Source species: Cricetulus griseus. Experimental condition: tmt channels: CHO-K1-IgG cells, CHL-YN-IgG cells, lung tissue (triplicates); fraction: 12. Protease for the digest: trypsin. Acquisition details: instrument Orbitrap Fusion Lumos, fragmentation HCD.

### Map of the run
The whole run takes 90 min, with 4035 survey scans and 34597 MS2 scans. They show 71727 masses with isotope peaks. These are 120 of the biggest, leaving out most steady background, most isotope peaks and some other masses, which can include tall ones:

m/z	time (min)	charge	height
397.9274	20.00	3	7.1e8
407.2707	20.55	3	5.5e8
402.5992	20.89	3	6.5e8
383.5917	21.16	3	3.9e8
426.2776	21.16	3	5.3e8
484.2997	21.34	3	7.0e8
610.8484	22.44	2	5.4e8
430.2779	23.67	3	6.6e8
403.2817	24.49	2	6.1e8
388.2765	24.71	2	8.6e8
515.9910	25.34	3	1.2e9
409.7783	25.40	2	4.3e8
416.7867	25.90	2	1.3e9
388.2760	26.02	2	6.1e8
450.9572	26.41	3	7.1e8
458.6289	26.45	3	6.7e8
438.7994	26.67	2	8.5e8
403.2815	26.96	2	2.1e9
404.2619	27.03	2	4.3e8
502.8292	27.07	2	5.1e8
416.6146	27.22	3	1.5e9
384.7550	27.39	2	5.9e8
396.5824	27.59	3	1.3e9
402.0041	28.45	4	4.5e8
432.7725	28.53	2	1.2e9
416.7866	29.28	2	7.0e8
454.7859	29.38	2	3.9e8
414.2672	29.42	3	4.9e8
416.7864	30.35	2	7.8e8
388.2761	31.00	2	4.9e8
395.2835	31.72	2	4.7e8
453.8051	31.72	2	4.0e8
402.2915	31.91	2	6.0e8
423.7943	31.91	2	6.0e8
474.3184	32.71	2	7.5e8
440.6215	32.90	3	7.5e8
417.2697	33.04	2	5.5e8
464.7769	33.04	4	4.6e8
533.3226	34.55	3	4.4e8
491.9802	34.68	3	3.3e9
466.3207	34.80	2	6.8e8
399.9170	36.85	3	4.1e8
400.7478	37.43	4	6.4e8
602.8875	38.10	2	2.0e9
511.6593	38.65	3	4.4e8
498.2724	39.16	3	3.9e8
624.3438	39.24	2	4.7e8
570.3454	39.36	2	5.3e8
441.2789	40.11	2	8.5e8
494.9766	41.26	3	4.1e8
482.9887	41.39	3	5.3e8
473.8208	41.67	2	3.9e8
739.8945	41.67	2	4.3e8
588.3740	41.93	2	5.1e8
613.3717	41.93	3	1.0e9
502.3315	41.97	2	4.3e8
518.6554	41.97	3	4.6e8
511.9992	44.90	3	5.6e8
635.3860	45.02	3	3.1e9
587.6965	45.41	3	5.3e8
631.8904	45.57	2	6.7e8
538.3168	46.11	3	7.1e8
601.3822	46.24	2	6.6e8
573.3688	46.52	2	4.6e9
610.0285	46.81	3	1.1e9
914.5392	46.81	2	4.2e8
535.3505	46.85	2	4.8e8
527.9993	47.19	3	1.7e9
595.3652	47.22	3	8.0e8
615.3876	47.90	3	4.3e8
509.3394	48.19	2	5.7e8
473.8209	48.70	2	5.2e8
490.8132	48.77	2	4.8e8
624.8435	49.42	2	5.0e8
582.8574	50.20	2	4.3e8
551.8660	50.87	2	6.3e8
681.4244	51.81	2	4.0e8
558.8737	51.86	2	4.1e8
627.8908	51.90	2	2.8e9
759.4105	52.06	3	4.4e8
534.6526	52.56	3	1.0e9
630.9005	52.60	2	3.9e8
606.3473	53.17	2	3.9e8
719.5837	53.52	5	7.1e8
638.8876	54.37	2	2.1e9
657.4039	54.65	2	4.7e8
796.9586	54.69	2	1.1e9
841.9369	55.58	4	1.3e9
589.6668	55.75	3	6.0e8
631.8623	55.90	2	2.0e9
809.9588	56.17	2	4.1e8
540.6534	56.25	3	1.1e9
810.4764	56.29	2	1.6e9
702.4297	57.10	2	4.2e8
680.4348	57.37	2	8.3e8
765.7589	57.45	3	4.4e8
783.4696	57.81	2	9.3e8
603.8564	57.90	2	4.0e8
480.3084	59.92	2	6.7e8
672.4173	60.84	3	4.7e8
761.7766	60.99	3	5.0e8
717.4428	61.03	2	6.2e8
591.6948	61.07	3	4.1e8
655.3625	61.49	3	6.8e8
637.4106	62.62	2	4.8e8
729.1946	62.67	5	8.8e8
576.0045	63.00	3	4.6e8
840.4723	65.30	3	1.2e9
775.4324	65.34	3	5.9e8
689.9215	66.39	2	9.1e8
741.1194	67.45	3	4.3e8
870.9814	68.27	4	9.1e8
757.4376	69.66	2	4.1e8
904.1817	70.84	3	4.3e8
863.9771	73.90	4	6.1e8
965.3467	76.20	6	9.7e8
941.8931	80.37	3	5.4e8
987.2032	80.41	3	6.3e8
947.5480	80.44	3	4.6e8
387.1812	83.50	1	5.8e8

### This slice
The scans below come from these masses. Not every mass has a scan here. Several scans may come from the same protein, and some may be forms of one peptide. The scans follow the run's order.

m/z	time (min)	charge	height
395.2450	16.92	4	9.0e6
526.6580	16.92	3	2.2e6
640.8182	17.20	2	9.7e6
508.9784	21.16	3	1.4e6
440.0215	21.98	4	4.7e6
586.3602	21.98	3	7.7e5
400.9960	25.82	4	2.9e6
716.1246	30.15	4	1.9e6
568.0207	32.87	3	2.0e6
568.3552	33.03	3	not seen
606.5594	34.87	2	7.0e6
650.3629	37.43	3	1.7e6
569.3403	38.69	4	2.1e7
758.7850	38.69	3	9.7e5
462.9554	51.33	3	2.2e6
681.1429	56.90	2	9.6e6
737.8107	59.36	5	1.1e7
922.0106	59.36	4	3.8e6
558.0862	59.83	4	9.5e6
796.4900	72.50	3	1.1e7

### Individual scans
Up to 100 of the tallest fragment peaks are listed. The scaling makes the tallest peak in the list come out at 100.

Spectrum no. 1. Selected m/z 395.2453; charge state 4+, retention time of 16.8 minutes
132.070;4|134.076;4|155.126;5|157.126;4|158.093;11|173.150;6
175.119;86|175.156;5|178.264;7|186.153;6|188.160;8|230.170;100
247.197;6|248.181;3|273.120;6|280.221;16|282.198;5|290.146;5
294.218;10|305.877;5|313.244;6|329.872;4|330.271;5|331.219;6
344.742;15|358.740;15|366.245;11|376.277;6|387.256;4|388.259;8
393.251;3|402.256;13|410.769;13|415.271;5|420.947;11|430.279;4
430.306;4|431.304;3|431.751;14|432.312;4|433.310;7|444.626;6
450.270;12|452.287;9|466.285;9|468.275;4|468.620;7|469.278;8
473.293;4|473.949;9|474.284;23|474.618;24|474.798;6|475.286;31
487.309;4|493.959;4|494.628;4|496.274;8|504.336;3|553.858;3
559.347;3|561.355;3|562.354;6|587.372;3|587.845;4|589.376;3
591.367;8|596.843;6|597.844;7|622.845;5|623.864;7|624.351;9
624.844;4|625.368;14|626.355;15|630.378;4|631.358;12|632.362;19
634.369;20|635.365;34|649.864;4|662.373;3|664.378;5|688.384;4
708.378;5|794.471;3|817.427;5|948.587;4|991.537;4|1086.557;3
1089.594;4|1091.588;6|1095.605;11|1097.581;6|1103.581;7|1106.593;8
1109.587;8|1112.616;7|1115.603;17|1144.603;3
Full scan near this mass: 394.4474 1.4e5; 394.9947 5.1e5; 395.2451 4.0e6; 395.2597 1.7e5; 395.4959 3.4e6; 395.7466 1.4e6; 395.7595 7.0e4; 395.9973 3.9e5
Rank 1: (tmt)-K(tmt)ESQK(tmt)DR
Match probability: 0.98
Competing matches: none found
Identified fragments:
230.17,tag ion
175.12,y1
358.74,b2(2+)
431.75,y5(2+)
402.26,b3(2+)
158.09,y1-NH3
294.22,b1(2+)
466.29,b4(2+)
496.27,y6(2+)
468.62,b6(3+)
273.12,y2-NH3
290.15,y2
630.38,y3-NH3
430.28,b5(3+)
688.38,internal SQK(tmt)D
991.54,y6
393.25,b3-H2O(2+)

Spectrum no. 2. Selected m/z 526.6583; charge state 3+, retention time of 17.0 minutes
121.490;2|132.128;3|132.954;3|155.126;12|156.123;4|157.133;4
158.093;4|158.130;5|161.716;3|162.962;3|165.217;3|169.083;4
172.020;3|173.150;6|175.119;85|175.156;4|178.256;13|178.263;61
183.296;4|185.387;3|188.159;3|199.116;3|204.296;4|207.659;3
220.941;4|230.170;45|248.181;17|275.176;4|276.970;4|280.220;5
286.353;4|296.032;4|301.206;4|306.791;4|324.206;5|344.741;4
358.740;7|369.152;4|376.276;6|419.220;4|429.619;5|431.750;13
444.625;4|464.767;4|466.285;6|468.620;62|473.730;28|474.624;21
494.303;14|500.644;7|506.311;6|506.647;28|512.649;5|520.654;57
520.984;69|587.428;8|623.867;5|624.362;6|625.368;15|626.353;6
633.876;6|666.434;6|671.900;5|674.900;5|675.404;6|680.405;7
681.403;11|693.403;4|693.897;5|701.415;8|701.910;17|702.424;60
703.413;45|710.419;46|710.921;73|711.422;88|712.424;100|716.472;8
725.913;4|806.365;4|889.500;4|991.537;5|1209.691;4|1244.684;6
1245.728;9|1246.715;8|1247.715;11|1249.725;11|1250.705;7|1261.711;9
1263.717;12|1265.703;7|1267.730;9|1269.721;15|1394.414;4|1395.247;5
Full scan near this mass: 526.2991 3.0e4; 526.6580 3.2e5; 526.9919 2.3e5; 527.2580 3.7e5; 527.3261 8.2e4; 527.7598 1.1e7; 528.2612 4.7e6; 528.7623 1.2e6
Same neutral mass as scan 1, in a different charge state and at about the same time. Shared peaks include that scan's b2(2+), b4(2+), y1, y5(2+) and y6.
Rank 1: (tmt)-K(tmt)ESQK(tmt)DR
Match probability: 0.70
Competing matches: none found
Identified fragments:
175.12,y1
520.98,precursor-NH3(3+)
702.42,b6(2+)
520.65,precursor-H2O(3+)
230.17,tag ion
431.75,y5(2+)
716.47,b2
587.43,b1
358.74,b2(2+)
466.29,b4(2+)
324.21,y3(2+)
991.54,y6
158.09,y1-NH3

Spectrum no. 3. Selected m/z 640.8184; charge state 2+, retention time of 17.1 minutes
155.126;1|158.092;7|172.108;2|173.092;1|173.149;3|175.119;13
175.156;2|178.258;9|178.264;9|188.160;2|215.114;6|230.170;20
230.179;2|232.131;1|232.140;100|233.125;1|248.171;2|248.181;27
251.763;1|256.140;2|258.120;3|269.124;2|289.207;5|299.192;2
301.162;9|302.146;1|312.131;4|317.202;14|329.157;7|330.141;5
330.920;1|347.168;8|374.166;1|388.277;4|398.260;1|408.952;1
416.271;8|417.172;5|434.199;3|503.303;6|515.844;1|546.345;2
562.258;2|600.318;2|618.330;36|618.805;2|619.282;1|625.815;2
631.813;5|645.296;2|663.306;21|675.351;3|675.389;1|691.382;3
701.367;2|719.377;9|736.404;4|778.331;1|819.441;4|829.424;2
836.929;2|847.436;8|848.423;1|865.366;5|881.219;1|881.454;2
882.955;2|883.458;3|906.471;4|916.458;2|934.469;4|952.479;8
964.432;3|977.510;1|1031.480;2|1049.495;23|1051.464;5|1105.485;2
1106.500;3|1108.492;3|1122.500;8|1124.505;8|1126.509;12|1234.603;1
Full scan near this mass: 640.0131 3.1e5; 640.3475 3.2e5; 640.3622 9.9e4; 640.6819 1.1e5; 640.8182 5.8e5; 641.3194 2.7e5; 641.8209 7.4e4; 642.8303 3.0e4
Rank 1: (tmt)-SVSDTQSN(deam)GR
Match probability: 0.99
Competing matches: none found
Identified fragments:
232.14,y2
618.33,b4
1049.50,b8
663.31,y6
230.17,tag ion
317.20,b1
175.12,y1
719.38,b5
416.27,b2
347.17,y3
847.44,b6
329.16,y3-H2O
158.09,y1-NH3
503.30,b3
215.11,y2-NH3
865.37,y8
289.21,a1
330.14,y3-NH3
631.81,precursor-H2O(2+)
417.17,y4-NH3
819.44,a6
388.28,a2
934.47,b7
906.47,a7
964.43,y9
434.20,y4
691.38,a5
600.32,b4-H2O
916.46,b7-H2O
645.30,y6-H2O
1031.48,b8-H2O
701.37,b5-H2O
829.42,b6-H2O
562.26,y5
778.33,y7
398.26,b2-H2O

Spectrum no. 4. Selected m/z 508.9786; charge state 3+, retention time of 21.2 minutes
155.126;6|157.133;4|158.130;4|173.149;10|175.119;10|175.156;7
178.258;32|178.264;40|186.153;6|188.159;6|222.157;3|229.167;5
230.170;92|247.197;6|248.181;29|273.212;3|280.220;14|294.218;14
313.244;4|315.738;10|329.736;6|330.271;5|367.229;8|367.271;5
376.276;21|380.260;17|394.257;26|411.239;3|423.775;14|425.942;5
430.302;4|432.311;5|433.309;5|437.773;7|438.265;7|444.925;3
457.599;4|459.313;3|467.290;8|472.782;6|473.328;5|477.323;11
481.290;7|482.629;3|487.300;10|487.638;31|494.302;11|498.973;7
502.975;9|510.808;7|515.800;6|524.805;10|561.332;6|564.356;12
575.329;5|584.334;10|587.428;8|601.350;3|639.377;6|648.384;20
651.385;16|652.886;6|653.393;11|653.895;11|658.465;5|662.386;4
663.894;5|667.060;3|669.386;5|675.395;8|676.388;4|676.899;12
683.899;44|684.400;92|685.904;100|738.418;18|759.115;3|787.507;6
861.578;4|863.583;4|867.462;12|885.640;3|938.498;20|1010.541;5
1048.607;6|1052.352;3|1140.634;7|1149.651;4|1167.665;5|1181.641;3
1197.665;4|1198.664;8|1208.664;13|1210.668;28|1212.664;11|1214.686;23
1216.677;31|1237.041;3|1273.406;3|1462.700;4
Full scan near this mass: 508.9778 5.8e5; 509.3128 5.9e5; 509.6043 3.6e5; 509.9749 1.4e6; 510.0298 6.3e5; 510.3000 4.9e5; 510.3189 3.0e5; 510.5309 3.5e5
Rank 1: (tmt)-K(tmt)AESSSTK(tmt)
Match probability: 0.99
Competing matches: none found
Identified fragments:
230.17,tag ion
394.26,b3(2+)
376.28,y1
938.50,y7
738.42,y5
651.39,y4
294.22,b1(2+)
564.36,y3
867.46,y6
477.32,y2
524.81,b6(2+)
502.98,precursor-H2O(3+)
587.43,b1
481.29,b5(2+)
437.77,b4(2+)
1048.61,b6
329.74,b2(2+)
787.51,b3
515.80,b6-H2O(2+)
575.33,b7(2+)
658.47,b2
1149.65,b7
459.31,y2-H2O

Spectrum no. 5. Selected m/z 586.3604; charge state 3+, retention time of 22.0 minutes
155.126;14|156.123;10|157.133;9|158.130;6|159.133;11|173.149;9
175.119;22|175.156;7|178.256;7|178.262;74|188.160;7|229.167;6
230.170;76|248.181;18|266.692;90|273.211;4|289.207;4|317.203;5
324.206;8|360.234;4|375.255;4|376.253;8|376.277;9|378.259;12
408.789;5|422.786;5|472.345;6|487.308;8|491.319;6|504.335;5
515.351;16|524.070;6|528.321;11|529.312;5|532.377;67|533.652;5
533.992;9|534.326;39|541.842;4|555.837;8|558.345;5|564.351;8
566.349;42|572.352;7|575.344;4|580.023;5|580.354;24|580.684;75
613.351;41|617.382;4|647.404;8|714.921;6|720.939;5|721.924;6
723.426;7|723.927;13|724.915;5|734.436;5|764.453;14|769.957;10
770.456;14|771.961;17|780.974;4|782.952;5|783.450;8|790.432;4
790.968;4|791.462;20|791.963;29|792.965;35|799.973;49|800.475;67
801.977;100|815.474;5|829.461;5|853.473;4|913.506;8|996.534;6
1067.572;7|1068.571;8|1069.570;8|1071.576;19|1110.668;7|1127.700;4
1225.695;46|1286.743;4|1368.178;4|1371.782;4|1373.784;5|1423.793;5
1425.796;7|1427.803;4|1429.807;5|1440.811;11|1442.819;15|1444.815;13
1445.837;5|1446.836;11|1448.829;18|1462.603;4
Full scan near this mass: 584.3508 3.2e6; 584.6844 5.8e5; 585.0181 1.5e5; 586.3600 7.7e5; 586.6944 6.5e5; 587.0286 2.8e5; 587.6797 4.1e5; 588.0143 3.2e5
Rank 1: (tmt)-SGLK(tmt)HEDK(tmt)R
Match probability: 0.99
Competing matches: none found
Identified fragments:
266.69,y2(2+)
230.17,tag ion
580.68,precursor-NH3(3+)
532.38,y2
1225.70,b7
613.35,b7(2+)
580.35,precursor-H2O(3+)
175.12,y1
515.35,y2-NH3
487.31,b3
647.40,y3
913.51,y5
324.21,y3(2+)
555.84,b6(2+)
1110.67,b6
491.32,b5(2+)
317.20,b1
422.79,b4(2+)
720.94,y8(2+)
289.21,a1

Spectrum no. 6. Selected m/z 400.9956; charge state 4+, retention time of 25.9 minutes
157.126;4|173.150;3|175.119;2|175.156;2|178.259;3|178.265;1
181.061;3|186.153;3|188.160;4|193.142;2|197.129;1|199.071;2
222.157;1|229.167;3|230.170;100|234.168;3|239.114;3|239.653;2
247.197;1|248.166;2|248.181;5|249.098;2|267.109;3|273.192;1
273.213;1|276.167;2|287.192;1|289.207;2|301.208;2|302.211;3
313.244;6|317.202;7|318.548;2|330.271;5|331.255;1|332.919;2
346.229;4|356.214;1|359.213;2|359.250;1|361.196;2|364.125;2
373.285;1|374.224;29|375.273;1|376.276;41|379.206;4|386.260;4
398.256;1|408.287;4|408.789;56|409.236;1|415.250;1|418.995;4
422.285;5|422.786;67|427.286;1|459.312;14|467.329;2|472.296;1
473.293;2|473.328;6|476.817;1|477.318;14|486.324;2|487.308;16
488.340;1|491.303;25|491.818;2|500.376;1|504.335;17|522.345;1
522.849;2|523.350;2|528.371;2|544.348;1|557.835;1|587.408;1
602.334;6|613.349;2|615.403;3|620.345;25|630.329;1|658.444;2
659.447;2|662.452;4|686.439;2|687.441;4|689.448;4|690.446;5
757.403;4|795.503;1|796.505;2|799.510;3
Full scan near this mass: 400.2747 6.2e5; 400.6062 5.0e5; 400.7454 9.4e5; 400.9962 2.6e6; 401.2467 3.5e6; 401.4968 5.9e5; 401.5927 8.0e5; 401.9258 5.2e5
Compared with scan 5, the neutral mass is about 156.11 Da lighter. Shared peaks include that scan's b1, b3, b4(2+) and b7(2+). Moved by the same mass: that scan's y2 to 376.28 (y1 here), y3 to 491.30 (y2 here), y5 to 757.40 (y4 here).
Rank 1: (tmt)-SGLK(tmt)HEDK(tmt)
Match probability: 0.99
Competing matches: none found
Identified fragments:
230.17,tag ion
422.79,b4(2+)
376.28,y1
374.22,b2
491.30,y2
620.35,y3
487.31,b3
459.31,a3
317.20,b1
602.33,y3-H2O
757.40,y4
346.23,a2
379.21,y4(2+)
267.11,internal HE
239.11,internal HE-CO
289.21,a1
249.10,internal HE-H2O
528.37,internal GLK(tmt)
613.35,b7(2+)
473.29,y2-H2O
557.84,y5(2+)
356.21,b2-H2O
359.25,y1-NH3
409.24,b7(3+)

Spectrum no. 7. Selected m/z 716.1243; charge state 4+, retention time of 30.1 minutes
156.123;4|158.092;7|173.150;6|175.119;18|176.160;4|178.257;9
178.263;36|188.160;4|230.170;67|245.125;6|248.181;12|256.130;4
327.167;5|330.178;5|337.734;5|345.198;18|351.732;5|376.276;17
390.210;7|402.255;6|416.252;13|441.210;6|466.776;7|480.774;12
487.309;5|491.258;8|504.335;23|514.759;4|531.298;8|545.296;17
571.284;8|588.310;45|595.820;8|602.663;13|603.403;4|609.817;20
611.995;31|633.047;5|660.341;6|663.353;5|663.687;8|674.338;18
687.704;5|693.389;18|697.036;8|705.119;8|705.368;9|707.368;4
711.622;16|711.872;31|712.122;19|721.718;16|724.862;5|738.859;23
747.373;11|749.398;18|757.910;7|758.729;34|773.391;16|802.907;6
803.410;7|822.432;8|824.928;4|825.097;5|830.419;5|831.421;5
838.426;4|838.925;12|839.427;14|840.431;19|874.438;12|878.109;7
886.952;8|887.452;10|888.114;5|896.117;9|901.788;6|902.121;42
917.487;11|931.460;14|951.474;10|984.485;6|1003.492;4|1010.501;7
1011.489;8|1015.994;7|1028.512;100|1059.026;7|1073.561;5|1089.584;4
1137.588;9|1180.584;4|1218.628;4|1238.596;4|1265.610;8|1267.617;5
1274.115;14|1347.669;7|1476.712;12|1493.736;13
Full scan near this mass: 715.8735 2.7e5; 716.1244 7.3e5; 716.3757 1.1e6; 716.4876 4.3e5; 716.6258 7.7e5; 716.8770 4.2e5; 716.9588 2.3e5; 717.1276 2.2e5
Rank 1: (tmt)-DK(tmt)EEEEEEK(tmt)PGTGQPTGASR
Match probability: 0.99
Competing matches: none found
Identified fragments:
1028.51,y11
230.17,tag ion
588.31,y6
758.73,b14(3+)
612.00,b9(3+)
711.87,precursor-NH3(4+)
738.86,b8(2+)
609.82,b6(2+)
712.12,precursor-NH3(4+) 13C
749.40,y13-NH3(2+)
674.34,b7(2+)
693.39,y12(2+)
175.12,y1
345.20,b1
545.30,b5(2+)
773.39,y8
711.62,precursor-H2O(4+)
931.46,y10
416.25,b3(2+)
480.77,b4(2+)
1476.71,b8
874.44,y9
917.49,b9(2+)
887.45,y15(2+) 13C
951.47,y16(2+)
1137.59,b14(2+)
571.28,y6-NH3
822.43,y14(2+)
1011.49,y11-NH3
663.69,b11(3+) 13C
697.04,b12(3+)
491.26,y5
886.95,y15(2+)
757.91,y13(2+)
390.21,y4
1010.50,y11-H2O
1015.99,y17(2+)
158.09,y1-NH3
1347.67,b7
245.13,y2-NH3
441.21,internal PGTGQ
351.73,b2(2+)
487.31,internal K(tmt)E
663.35,b11(3+)
1073.56,b13(2+)
327.17,internal QPT
1218.63,b6
1089.58,b5
256.13,internal PGT
514.76,y11(2+)

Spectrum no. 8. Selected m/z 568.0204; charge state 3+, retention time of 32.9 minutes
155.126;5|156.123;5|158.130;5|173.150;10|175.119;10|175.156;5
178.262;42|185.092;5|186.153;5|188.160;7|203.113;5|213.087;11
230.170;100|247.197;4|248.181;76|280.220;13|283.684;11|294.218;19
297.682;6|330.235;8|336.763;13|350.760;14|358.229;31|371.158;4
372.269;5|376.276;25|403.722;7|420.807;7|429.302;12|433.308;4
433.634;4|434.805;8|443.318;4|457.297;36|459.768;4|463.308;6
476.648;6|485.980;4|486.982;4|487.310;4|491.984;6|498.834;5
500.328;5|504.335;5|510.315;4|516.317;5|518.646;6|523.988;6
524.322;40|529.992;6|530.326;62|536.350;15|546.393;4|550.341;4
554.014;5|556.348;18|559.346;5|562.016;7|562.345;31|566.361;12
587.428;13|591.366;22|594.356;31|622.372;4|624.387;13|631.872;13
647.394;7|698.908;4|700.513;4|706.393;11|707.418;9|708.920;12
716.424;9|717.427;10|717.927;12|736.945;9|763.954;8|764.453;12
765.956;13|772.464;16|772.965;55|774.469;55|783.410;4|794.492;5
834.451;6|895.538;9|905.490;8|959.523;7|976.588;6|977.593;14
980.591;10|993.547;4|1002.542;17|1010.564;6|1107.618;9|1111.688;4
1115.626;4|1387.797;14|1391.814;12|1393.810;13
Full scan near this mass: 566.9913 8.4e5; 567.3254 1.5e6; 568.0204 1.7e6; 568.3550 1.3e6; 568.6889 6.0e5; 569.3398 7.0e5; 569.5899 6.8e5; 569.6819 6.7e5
Rank 1: (tmt)-K(tmt)LPAQDSQK(tmt)
Match probability: 0.99
Competing matches: none found
Identified fragments:
230.17,tag ion
562.35,precursor-NH3(3+)
376.28,y1
591.37,y3
294.22,b1(2+)
556.35,b6(2+)
1002.54,y7
350.76,b2(2+)
587.43,b1
706.39,y4
905.49,y6
434.81,b4(2+)
562.02,precursor-H2O(3+)
834.45,y5
498.83,b5(2+)
504.34,y2
1115.63,y8
487.31,y2-NH3
1111.69,b6
700.51,b2

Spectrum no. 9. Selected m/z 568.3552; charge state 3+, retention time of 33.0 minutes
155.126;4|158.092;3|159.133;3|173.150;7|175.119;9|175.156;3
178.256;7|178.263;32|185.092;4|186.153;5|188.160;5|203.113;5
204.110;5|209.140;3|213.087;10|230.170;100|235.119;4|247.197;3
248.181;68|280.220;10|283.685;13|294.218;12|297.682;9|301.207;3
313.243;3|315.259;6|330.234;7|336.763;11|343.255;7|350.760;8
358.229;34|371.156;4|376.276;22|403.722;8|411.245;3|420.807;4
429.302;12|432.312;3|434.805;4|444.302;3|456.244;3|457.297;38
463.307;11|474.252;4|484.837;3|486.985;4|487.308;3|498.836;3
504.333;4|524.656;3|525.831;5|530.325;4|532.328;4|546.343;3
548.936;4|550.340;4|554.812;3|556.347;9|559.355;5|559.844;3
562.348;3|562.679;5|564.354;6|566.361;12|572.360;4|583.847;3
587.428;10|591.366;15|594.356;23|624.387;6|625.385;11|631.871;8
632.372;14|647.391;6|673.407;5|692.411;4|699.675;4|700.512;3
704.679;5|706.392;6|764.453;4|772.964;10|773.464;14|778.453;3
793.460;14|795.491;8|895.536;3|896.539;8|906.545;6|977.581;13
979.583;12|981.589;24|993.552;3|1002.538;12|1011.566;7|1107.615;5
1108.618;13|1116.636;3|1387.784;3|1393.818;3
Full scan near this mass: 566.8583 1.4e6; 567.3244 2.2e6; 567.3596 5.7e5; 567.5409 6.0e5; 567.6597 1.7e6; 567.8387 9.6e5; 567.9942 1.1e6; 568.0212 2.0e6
Rank 1: (tmt)-K(tmt)LPAQDSQK(tmt) picked at isotope +1
Match probability: 0.90
Competing matches: none found
Identified fragments:
230.17,tag ion
376.28,y1
591.37,y3
294.22,b1(2+)
1002.54,y7
587.43,b1
556.35,b6(2+)
350.76,b2(2+)
706.39,y4
562.68,precursor-NH3(3+) 13C
504.33,y2
434.81,b4(2+)
562.35,precursor-NH3(3+)
700.51,b2
487.31,y2-NH3
498.84,b5(2+)

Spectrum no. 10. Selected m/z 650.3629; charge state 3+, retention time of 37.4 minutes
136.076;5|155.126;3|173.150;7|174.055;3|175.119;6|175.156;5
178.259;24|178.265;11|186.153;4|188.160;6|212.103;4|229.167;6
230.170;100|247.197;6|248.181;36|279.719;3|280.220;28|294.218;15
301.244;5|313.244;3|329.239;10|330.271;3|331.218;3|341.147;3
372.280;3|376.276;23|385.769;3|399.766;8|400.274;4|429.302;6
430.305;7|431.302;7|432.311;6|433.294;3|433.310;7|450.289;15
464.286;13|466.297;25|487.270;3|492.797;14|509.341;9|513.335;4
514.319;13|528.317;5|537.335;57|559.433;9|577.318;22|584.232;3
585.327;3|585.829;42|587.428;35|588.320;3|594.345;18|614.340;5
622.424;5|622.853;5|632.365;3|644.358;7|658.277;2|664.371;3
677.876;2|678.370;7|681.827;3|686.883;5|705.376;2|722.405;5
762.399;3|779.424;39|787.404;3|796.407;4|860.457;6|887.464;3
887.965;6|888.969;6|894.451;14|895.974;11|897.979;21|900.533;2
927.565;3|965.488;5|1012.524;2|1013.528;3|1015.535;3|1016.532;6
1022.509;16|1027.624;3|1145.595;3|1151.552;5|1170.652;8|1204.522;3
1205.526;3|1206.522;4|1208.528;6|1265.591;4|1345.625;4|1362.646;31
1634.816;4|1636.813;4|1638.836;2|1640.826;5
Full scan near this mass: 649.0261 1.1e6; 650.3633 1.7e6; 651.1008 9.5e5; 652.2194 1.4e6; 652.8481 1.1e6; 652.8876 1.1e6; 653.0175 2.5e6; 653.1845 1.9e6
Rank 1: (tmt)-K(tmt)PNEGADGQW(diox)K(tmt)
Match probability: 0.90
Competing matches: none found
Identified fragments:
230.17,tag ion
585.83,b7(2+)
779.42,y4
587.43,b1
1362.65,y10
376.28,y1
577.32,y2-NH3
594.35,y2
1022.51,y7
294.22,b1(2+)
894.45,y5
492.80,b5(2+)
464.29,b4(2+)
559.43,a1
399.77,b3(2+)
1170.65,b7
678.37,b9(2+)
644.36,precursor-H2O(3+)
614.34,b8(2+)
528.32,b6(2+)
1151.55,y8
965.49,y6
722.41,y3
1345.63,y10-NH3
1265.59,y9
927.57,b4
341.15,internal PNE
681.83,y10(2+)
584.23,internal PNEGAD
787.40,b10(2+)
762.40,y4-NH3
705.38,y3-NH3

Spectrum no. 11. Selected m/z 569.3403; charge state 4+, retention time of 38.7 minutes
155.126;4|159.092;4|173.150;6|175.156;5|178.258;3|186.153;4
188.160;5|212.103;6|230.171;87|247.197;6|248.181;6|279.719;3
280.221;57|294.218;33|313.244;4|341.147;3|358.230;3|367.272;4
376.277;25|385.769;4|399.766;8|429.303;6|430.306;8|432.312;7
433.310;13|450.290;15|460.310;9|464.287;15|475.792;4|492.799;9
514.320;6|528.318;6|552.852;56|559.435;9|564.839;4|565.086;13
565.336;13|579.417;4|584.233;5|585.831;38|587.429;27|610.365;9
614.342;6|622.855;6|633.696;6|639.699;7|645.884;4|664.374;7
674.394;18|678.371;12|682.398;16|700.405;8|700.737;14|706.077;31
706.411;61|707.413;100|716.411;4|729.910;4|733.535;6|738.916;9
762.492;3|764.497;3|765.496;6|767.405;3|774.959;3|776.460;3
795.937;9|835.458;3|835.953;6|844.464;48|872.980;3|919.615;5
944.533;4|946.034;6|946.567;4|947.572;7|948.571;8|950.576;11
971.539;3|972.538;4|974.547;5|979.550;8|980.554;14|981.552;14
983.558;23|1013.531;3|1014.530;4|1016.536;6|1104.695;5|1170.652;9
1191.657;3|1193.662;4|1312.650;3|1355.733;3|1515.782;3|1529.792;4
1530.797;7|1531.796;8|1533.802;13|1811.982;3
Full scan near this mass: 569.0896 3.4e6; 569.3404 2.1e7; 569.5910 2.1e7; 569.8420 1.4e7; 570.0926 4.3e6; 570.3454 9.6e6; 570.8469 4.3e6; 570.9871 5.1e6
Relative to scan 10, the neutral mass is about 325.27 Da heavier. Shared peaks include scan 10's b4(2+), b5(2+), b6(2+), b7, b7(2+), b8(2+), b9(2+) and y1. Moved by the same mass, divided by the ion's charge: scan 10's y2 to 919.62 (y3 here), y4 to 1104.70 (y5 here), y10(2+) to 844.46 (y11(2+) here).
Rank 1: (tmt)-K(tmt)PNEGADGQWK(tmt)K(tmt)
Match probability: 0.99
Competing matches: none found
Identified fragments:
230.17,tag ion
552.85,y5(2+)
844.46,y11(2+)
585.83,b7(2+)
294.22,b1(2+)
587.43,b1
376.28,y1
674.39,y8(2+)
464.29,b4(2+)
565.09,precursor-NH3(4+)
565.34,precursor-NH3(4+) 13C
678.37,b9(2+)
610.37,y6(2+)
460.31,y3(2+)
492.80,b5(2+)
795.94,y10(2+)
1170.65,b7
559.44,a1
738.92,y9(2+)
399.77,b3(2+)
835.95,y11-NH3(2+)
733.54,y2
528.32,b6(2+)
633.70,b11(3+)
614.34,b8(2+)
919.62,y3
584.23,internal PNEGAD
1104.70,y5
645.88,y7(2+)
729.91,y9-H2O(2+)
159.09,Imm-W
564.84,precursor-H2O(4+)
367.27,y2(2+)
1355.73,b9
341.15,internal PNE
835.46,y11-H2O(2+)

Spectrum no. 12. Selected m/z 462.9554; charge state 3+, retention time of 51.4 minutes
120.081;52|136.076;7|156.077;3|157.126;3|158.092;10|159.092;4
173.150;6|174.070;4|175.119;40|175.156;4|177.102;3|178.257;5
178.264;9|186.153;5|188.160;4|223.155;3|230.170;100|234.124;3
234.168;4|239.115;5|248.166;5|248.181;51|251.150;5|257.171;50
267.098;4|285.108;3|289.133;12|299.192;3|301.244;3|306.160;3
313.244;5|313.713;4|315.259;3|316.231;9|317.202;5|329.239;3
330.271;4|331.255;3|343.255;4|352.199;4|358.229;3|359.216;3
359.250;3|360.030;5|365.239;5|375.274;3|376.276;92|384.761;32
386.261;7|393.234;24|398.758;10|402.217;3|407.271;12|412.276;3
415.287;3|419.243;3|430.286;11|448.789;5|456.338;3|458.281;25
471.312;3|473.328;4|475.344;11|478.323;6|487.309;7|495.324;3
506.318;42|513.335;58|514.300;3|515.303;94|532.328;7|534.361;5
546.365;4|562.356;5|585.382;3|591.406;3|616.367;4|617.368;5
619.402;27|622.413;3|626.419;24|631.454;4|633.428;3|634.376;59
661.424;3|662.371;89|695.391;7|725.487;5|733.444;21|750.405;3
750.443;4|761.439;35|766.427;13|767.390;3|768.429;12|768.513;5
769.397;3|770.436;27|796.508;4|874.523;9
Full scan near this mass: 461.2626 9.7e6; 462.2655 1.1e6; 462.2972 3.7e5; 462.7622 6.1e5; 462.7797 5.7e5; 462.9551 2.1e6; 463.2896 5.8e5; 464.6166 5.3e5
Rank 1: (tmt)-K(succ)GFVLHK(tmt)
Match probability: 0.90
Competing matches: none found
Identified fragments:
230.17,tag ion
515.30,b2
376.28,y1
662.37,b3
634.38,a3
513.34,y2
120.08,Imm-F
257.17,y2(2+)
761.44,b4
458.28,b1
626.42,y3
733.44,a4
430.29,a1
874.52,b5
487.31,a2
251.15,internal LH
725.49,y4
313.71,y3(2+)
495.32,y2-H2O
223.16,internal LH-CO
359.25,y1-NH3

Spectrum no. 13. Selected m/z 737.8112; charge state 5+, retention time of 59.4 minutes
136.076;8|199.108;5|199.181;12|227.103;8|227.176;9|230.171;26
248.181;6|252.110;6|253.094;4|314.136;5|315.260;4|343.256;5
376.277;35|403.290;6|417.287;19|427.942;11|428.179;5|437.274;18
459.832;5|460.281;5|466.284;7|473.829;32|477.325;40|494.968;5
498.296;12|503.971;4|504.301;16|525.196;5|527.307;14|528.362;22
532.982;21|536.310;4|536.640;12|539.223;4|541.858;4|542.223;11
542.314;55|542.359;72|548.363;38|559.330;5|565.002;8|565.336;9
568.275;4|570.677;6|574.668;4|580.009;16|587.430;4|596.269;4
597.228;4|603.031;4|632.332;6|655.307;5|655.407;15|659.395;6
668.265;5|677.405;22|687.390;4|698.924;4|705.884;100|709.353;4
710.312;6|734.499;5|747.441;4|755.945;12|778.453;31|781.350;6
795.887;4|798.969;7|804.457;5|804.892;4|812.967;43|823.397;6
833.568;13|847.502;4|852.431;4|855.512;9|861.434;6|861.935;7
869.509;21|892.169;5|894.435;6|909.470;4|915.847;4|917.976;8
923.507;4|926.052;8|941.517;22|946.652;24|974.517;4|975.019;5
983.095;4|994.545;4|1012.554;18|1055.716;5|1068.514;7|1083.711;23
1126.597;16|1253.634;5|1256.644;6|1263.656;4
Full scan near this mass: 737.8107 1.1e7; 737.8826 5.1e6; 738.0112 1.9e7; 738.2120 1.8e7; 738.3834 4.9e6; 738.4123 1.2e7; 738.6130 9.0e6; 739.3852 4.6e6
Rank 1: (tmt)-K(tmt)FVIHPESNNLIIIETDHNAYTEATK(tmt)
Match probability: 0.99
Competing matches: none found
Identified fragments:
542.36,b5(2+)
542.31,b10(3+)
812.97,b10(2+)
477.33,y2
548.36,y3
376.28,y1
473.83,b4(2+)
778.45,y5
230.17,tag ion
946.65,b4
1083.71,b5
941.52,y6
677.41,y4
869.51,b11(2+)
417.29,b3(2+)
437.27,b7(3+)
1012.55,y7
504.30,b9(3+)
1126.60,y8
580.01,b11(3+)
655.41,b7(2+)
833.57,b3
199.18,internal LI-CO
755.95,b9(2+)
542.22,internal PESNN
227.18,internal LI
917.98,y14(2+)
227.10,internal PE
926.05,b12(2+)
136.08,Imm-Y
861.94,y13(2+) 13C
466.28,b8(3+)
632.33,y9(2+)
252.11,internal HN
659.40,y4-H2O
861.43,y13(2+)
655.31,internal PESNNL
804.46,b10-NH3(2+)
1055.72,a5
734.50,b2
975.02,y15(2+) 13C
199.11,internal PE-CO
314.14,internal PES
428.18,internal PESN
587.43,b1
909.47,y14-NH3(2+)
698.92,b8(2+)
1263.66,y9
852.43,y13-H2O(2+)
795.89,y12-H2O(2+)
974.52,y15(2+)
804.89,y12(2+)
994.55,y7-H2O
923.51,y6-H2O
253.09,internal DH

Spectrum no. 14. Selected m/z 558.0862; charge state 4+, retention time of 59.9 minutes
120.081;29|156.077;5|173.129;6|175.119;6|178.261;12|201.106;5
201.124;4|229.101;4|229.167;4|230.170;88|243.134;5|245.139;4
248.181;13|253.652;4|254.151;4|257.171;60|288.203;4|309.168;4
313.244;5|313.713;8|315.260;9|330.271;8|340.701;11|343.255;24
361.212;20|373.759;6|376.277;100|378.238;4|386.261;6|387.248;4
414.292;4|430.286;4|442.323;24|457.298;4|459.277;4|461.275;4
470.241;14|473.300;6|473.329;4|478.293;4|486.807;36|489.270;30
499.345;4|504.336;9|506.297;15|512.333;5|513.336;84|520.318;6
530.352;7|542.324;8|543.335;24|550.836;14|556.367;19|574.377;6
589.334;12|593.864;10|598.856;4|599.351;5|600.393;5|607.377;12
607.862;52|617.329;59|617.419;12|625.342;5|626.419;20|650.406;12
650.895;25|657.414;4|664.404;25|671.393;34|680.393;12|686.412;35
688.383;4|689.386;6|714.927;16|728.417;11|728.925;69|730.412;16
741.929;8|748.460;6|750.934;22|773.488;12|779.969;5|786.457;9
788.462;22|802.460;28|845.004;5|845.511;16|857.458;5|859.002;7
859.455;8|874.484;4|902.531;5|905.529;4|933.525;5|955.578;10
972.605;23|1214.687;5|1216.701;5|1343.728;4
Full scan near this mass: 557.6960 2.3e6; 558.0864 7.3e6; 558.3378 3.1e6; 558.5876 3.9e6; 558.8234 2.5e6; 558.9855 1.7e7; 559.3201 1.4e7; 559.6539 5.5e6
Rank 1: (tmt)-LVNN(deam)GEK(tmt)LEFLHK(tmt)
Match probability: 0.99
Competing matches: none found
Identified fragments:
376.28,y1
230.17,tag ion
513.34,y2
728.93,b9(2+)
257.17,y2(2+)
607.86,b7(2+)
671.39,b4
120.08,Imm-F
802.46,b10(2+)
664.40,b8(2+)
343.26,b1
442.32,b2
626.42,y3
556.37,b3
773.49,y4
728.42,b5
315.26,a1
313.71,y3(2+)
859.00,b11(2+)
520.32,y9(3+)
599.35,b7-NH3(2+)
857.46,b6
600.39,internal EK(tmt)L
902.53,y5
243.13,internal LE
779.97,y9(2+)
598.86,b7-H2O(2+)
387.25,y4(2+)
657.41,internal GEK(tmt)L

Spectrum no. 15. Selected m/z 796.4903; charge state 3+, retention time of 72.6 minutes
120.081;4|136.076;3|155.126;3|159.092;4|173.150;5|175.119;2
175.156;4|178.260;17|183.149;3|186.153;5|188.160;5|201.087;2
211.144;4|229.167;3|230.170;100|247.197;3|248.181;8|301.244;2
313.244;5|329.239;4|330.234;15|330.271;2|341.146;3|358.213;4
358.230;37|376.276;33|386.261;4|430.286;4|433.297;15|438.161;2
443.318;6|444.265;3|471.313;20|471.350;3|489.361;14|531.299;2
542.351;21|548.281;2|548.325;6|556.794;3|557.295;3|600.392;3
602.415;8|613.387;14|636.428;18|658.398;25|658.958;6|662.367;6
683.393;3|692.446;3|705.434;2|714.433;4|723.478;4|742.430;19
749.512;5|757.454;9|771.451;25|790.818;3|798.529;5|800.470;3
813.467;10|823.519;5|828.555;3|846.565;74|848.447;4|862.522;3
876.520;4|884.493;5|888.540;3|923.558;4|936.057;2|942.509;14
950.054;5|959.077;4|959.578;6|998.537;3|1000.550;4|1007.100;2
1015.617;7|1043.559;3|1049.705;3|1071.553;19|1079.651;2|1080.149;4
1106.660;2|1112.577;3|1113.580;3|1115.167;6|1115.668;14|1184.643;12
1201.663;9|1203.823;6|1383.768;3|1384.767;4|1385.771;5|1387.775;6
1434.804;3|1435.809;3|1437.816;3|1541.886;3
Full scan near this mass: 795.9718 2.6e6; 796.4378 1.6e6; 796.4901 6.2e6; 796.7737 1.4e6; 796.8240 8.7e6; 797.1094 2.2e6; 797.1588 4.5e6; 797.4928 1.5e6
Rank 1: (tmt)-QLAAEAEELK(tmt)PLFLK(tmt)
Match probability: 0.99
Competing matches: none found
Identified fragments:
230.17,tag ion
846.57,y5
358.23,b1
376.28,y1
771.45,b10(2+)
542.35,b3
471.31,b2
742.43,b5
1071.55,b8
636.43,y3
330.23,a1
942.51,b7
489.36,y2
613.39,b4
1184.64,b9
813.47,b6
602.42,y6(2+)
1015.62,y14(2+)
658.96,y7(2+)
959.58,y13(2+) 13C
1203.82,y6
443.32,a2
749.51,y4
823.52,y10(2+)
950.05,b13(2+)
959.08,y13(2+)
120.08,Imm-F
923.56,y12(2+)
876.52,b12(2+)
723.48,y8(2+)
211.14,internal PL
358.21,internal PLF
714.43,a5
1043.56,a8
183.15,internal PL-CO
1541.89,b10
471.35,y2-H2O
600.39,internal ELK(tmt)
790.82,precursor-NH3(3+)
201.09,internal AE
1007.10,y14-NH3(2+)

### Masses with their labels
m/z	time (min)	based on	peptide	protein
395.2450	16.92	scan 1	(tmt)-K(tmt)ESQK(tmt)DR	Serbp1
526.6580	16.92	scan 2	(tmt)-K(tmt)ESQK(tmt)DR (uncertain)	Serbp1, if the peptide is right
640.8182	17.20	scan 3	(tmt)-SVSDTQSN(deam)GR	SOAT1
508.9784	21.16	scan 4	(tmt)-K(tmt)AESSSTK(tmt)	Crybg3
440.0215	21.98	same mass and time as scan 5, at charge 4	(tmt)-SGLK(tmt)HEDK(tmt)R	Serbp1
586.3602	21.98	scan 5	(tmt)-SGLK(tmt)HEDK(tmt)R	Serbp1
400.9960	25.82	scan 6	(tmt)-SGLK(tmt)HEDK(tmt)	Serbp1
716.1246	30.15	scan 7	(tmt)-DK(tmt)EEEEEEK(tmt)PGTGQPTGASR	Crybg3
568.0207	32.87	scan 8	(tmt)-K(tmt)LPAQDSQK(tmt)	Crybg3
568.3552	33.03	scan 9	(tmt)-K(tmt)LPAQDSQK(tmt) picked at isotope +1	Crybg3
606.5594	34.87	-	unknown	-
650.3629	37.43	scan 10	(tmt)-K(tmt)PNEGADGQW(diox)K(tmt)	Serbp1
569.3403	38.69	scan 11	(tmt)-K(tmt)PNEGADGQWK(tmt)K(tmt)	Serbp1
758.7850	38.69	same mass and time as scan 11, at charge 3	(tmt)-K(tmt)PNEGADGQWK(tmt)K(tmt)	Serbp1
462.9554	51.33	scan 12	(tmt)-K(succ)GFVLHK(tmt)	Serbp1
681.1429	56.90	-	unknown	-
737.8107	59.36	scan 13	(tmt)-K(tmt)FVIHPESNNLIIIETDHNAYTEATK(tmt)	Sf3b3
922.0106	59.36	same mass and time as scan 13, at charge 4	(tmt)-K(tmt)FVIHPESNNLIIIETDHNAYTEATK(tmt)	Sf3b3
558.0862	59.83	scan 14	(tmt)-LVNN(deam)GEK(tmt)LEFLHK(tmt)	Sf3b3
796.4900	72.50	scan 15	(tmt)-QLAAEAEELK(tmt)PLFLK(tmt)	SOAT1

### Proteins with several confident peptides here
- Scans 1, 5, 6, 10, 11 and 12: 6 peptides of Plasminogen activator inhibitor 1 RNA-binding protein isoform X2 (Serbp1, A0A8C2MCV4). These scans cover residues 72-78, 208-216 and 309-326 of its 407 residues. Scan 2 may belong here too.
- Scans 3 and 15: 2 peptides of Sterol O-acyltransferase 1 (SOAT1, Q60457). These scans cover residues 28-37 and 49-63 of its 546 residues.
- Scans 4, 7, 8 and 9: 3 peptides of Very large A-kinase anchor protein isoform X2 (Crybg3, A0A9J7FU47). These scans cover residues 27-46, 501-509 and 759-766 of its 2943 residues.
- Scans 13 and 14: 2 peptides of Splicing factor 3B subunit 3 (Sf3b3, G3HAF4). These scans cover residues 787-812 and 930-942 of its 1217 residues.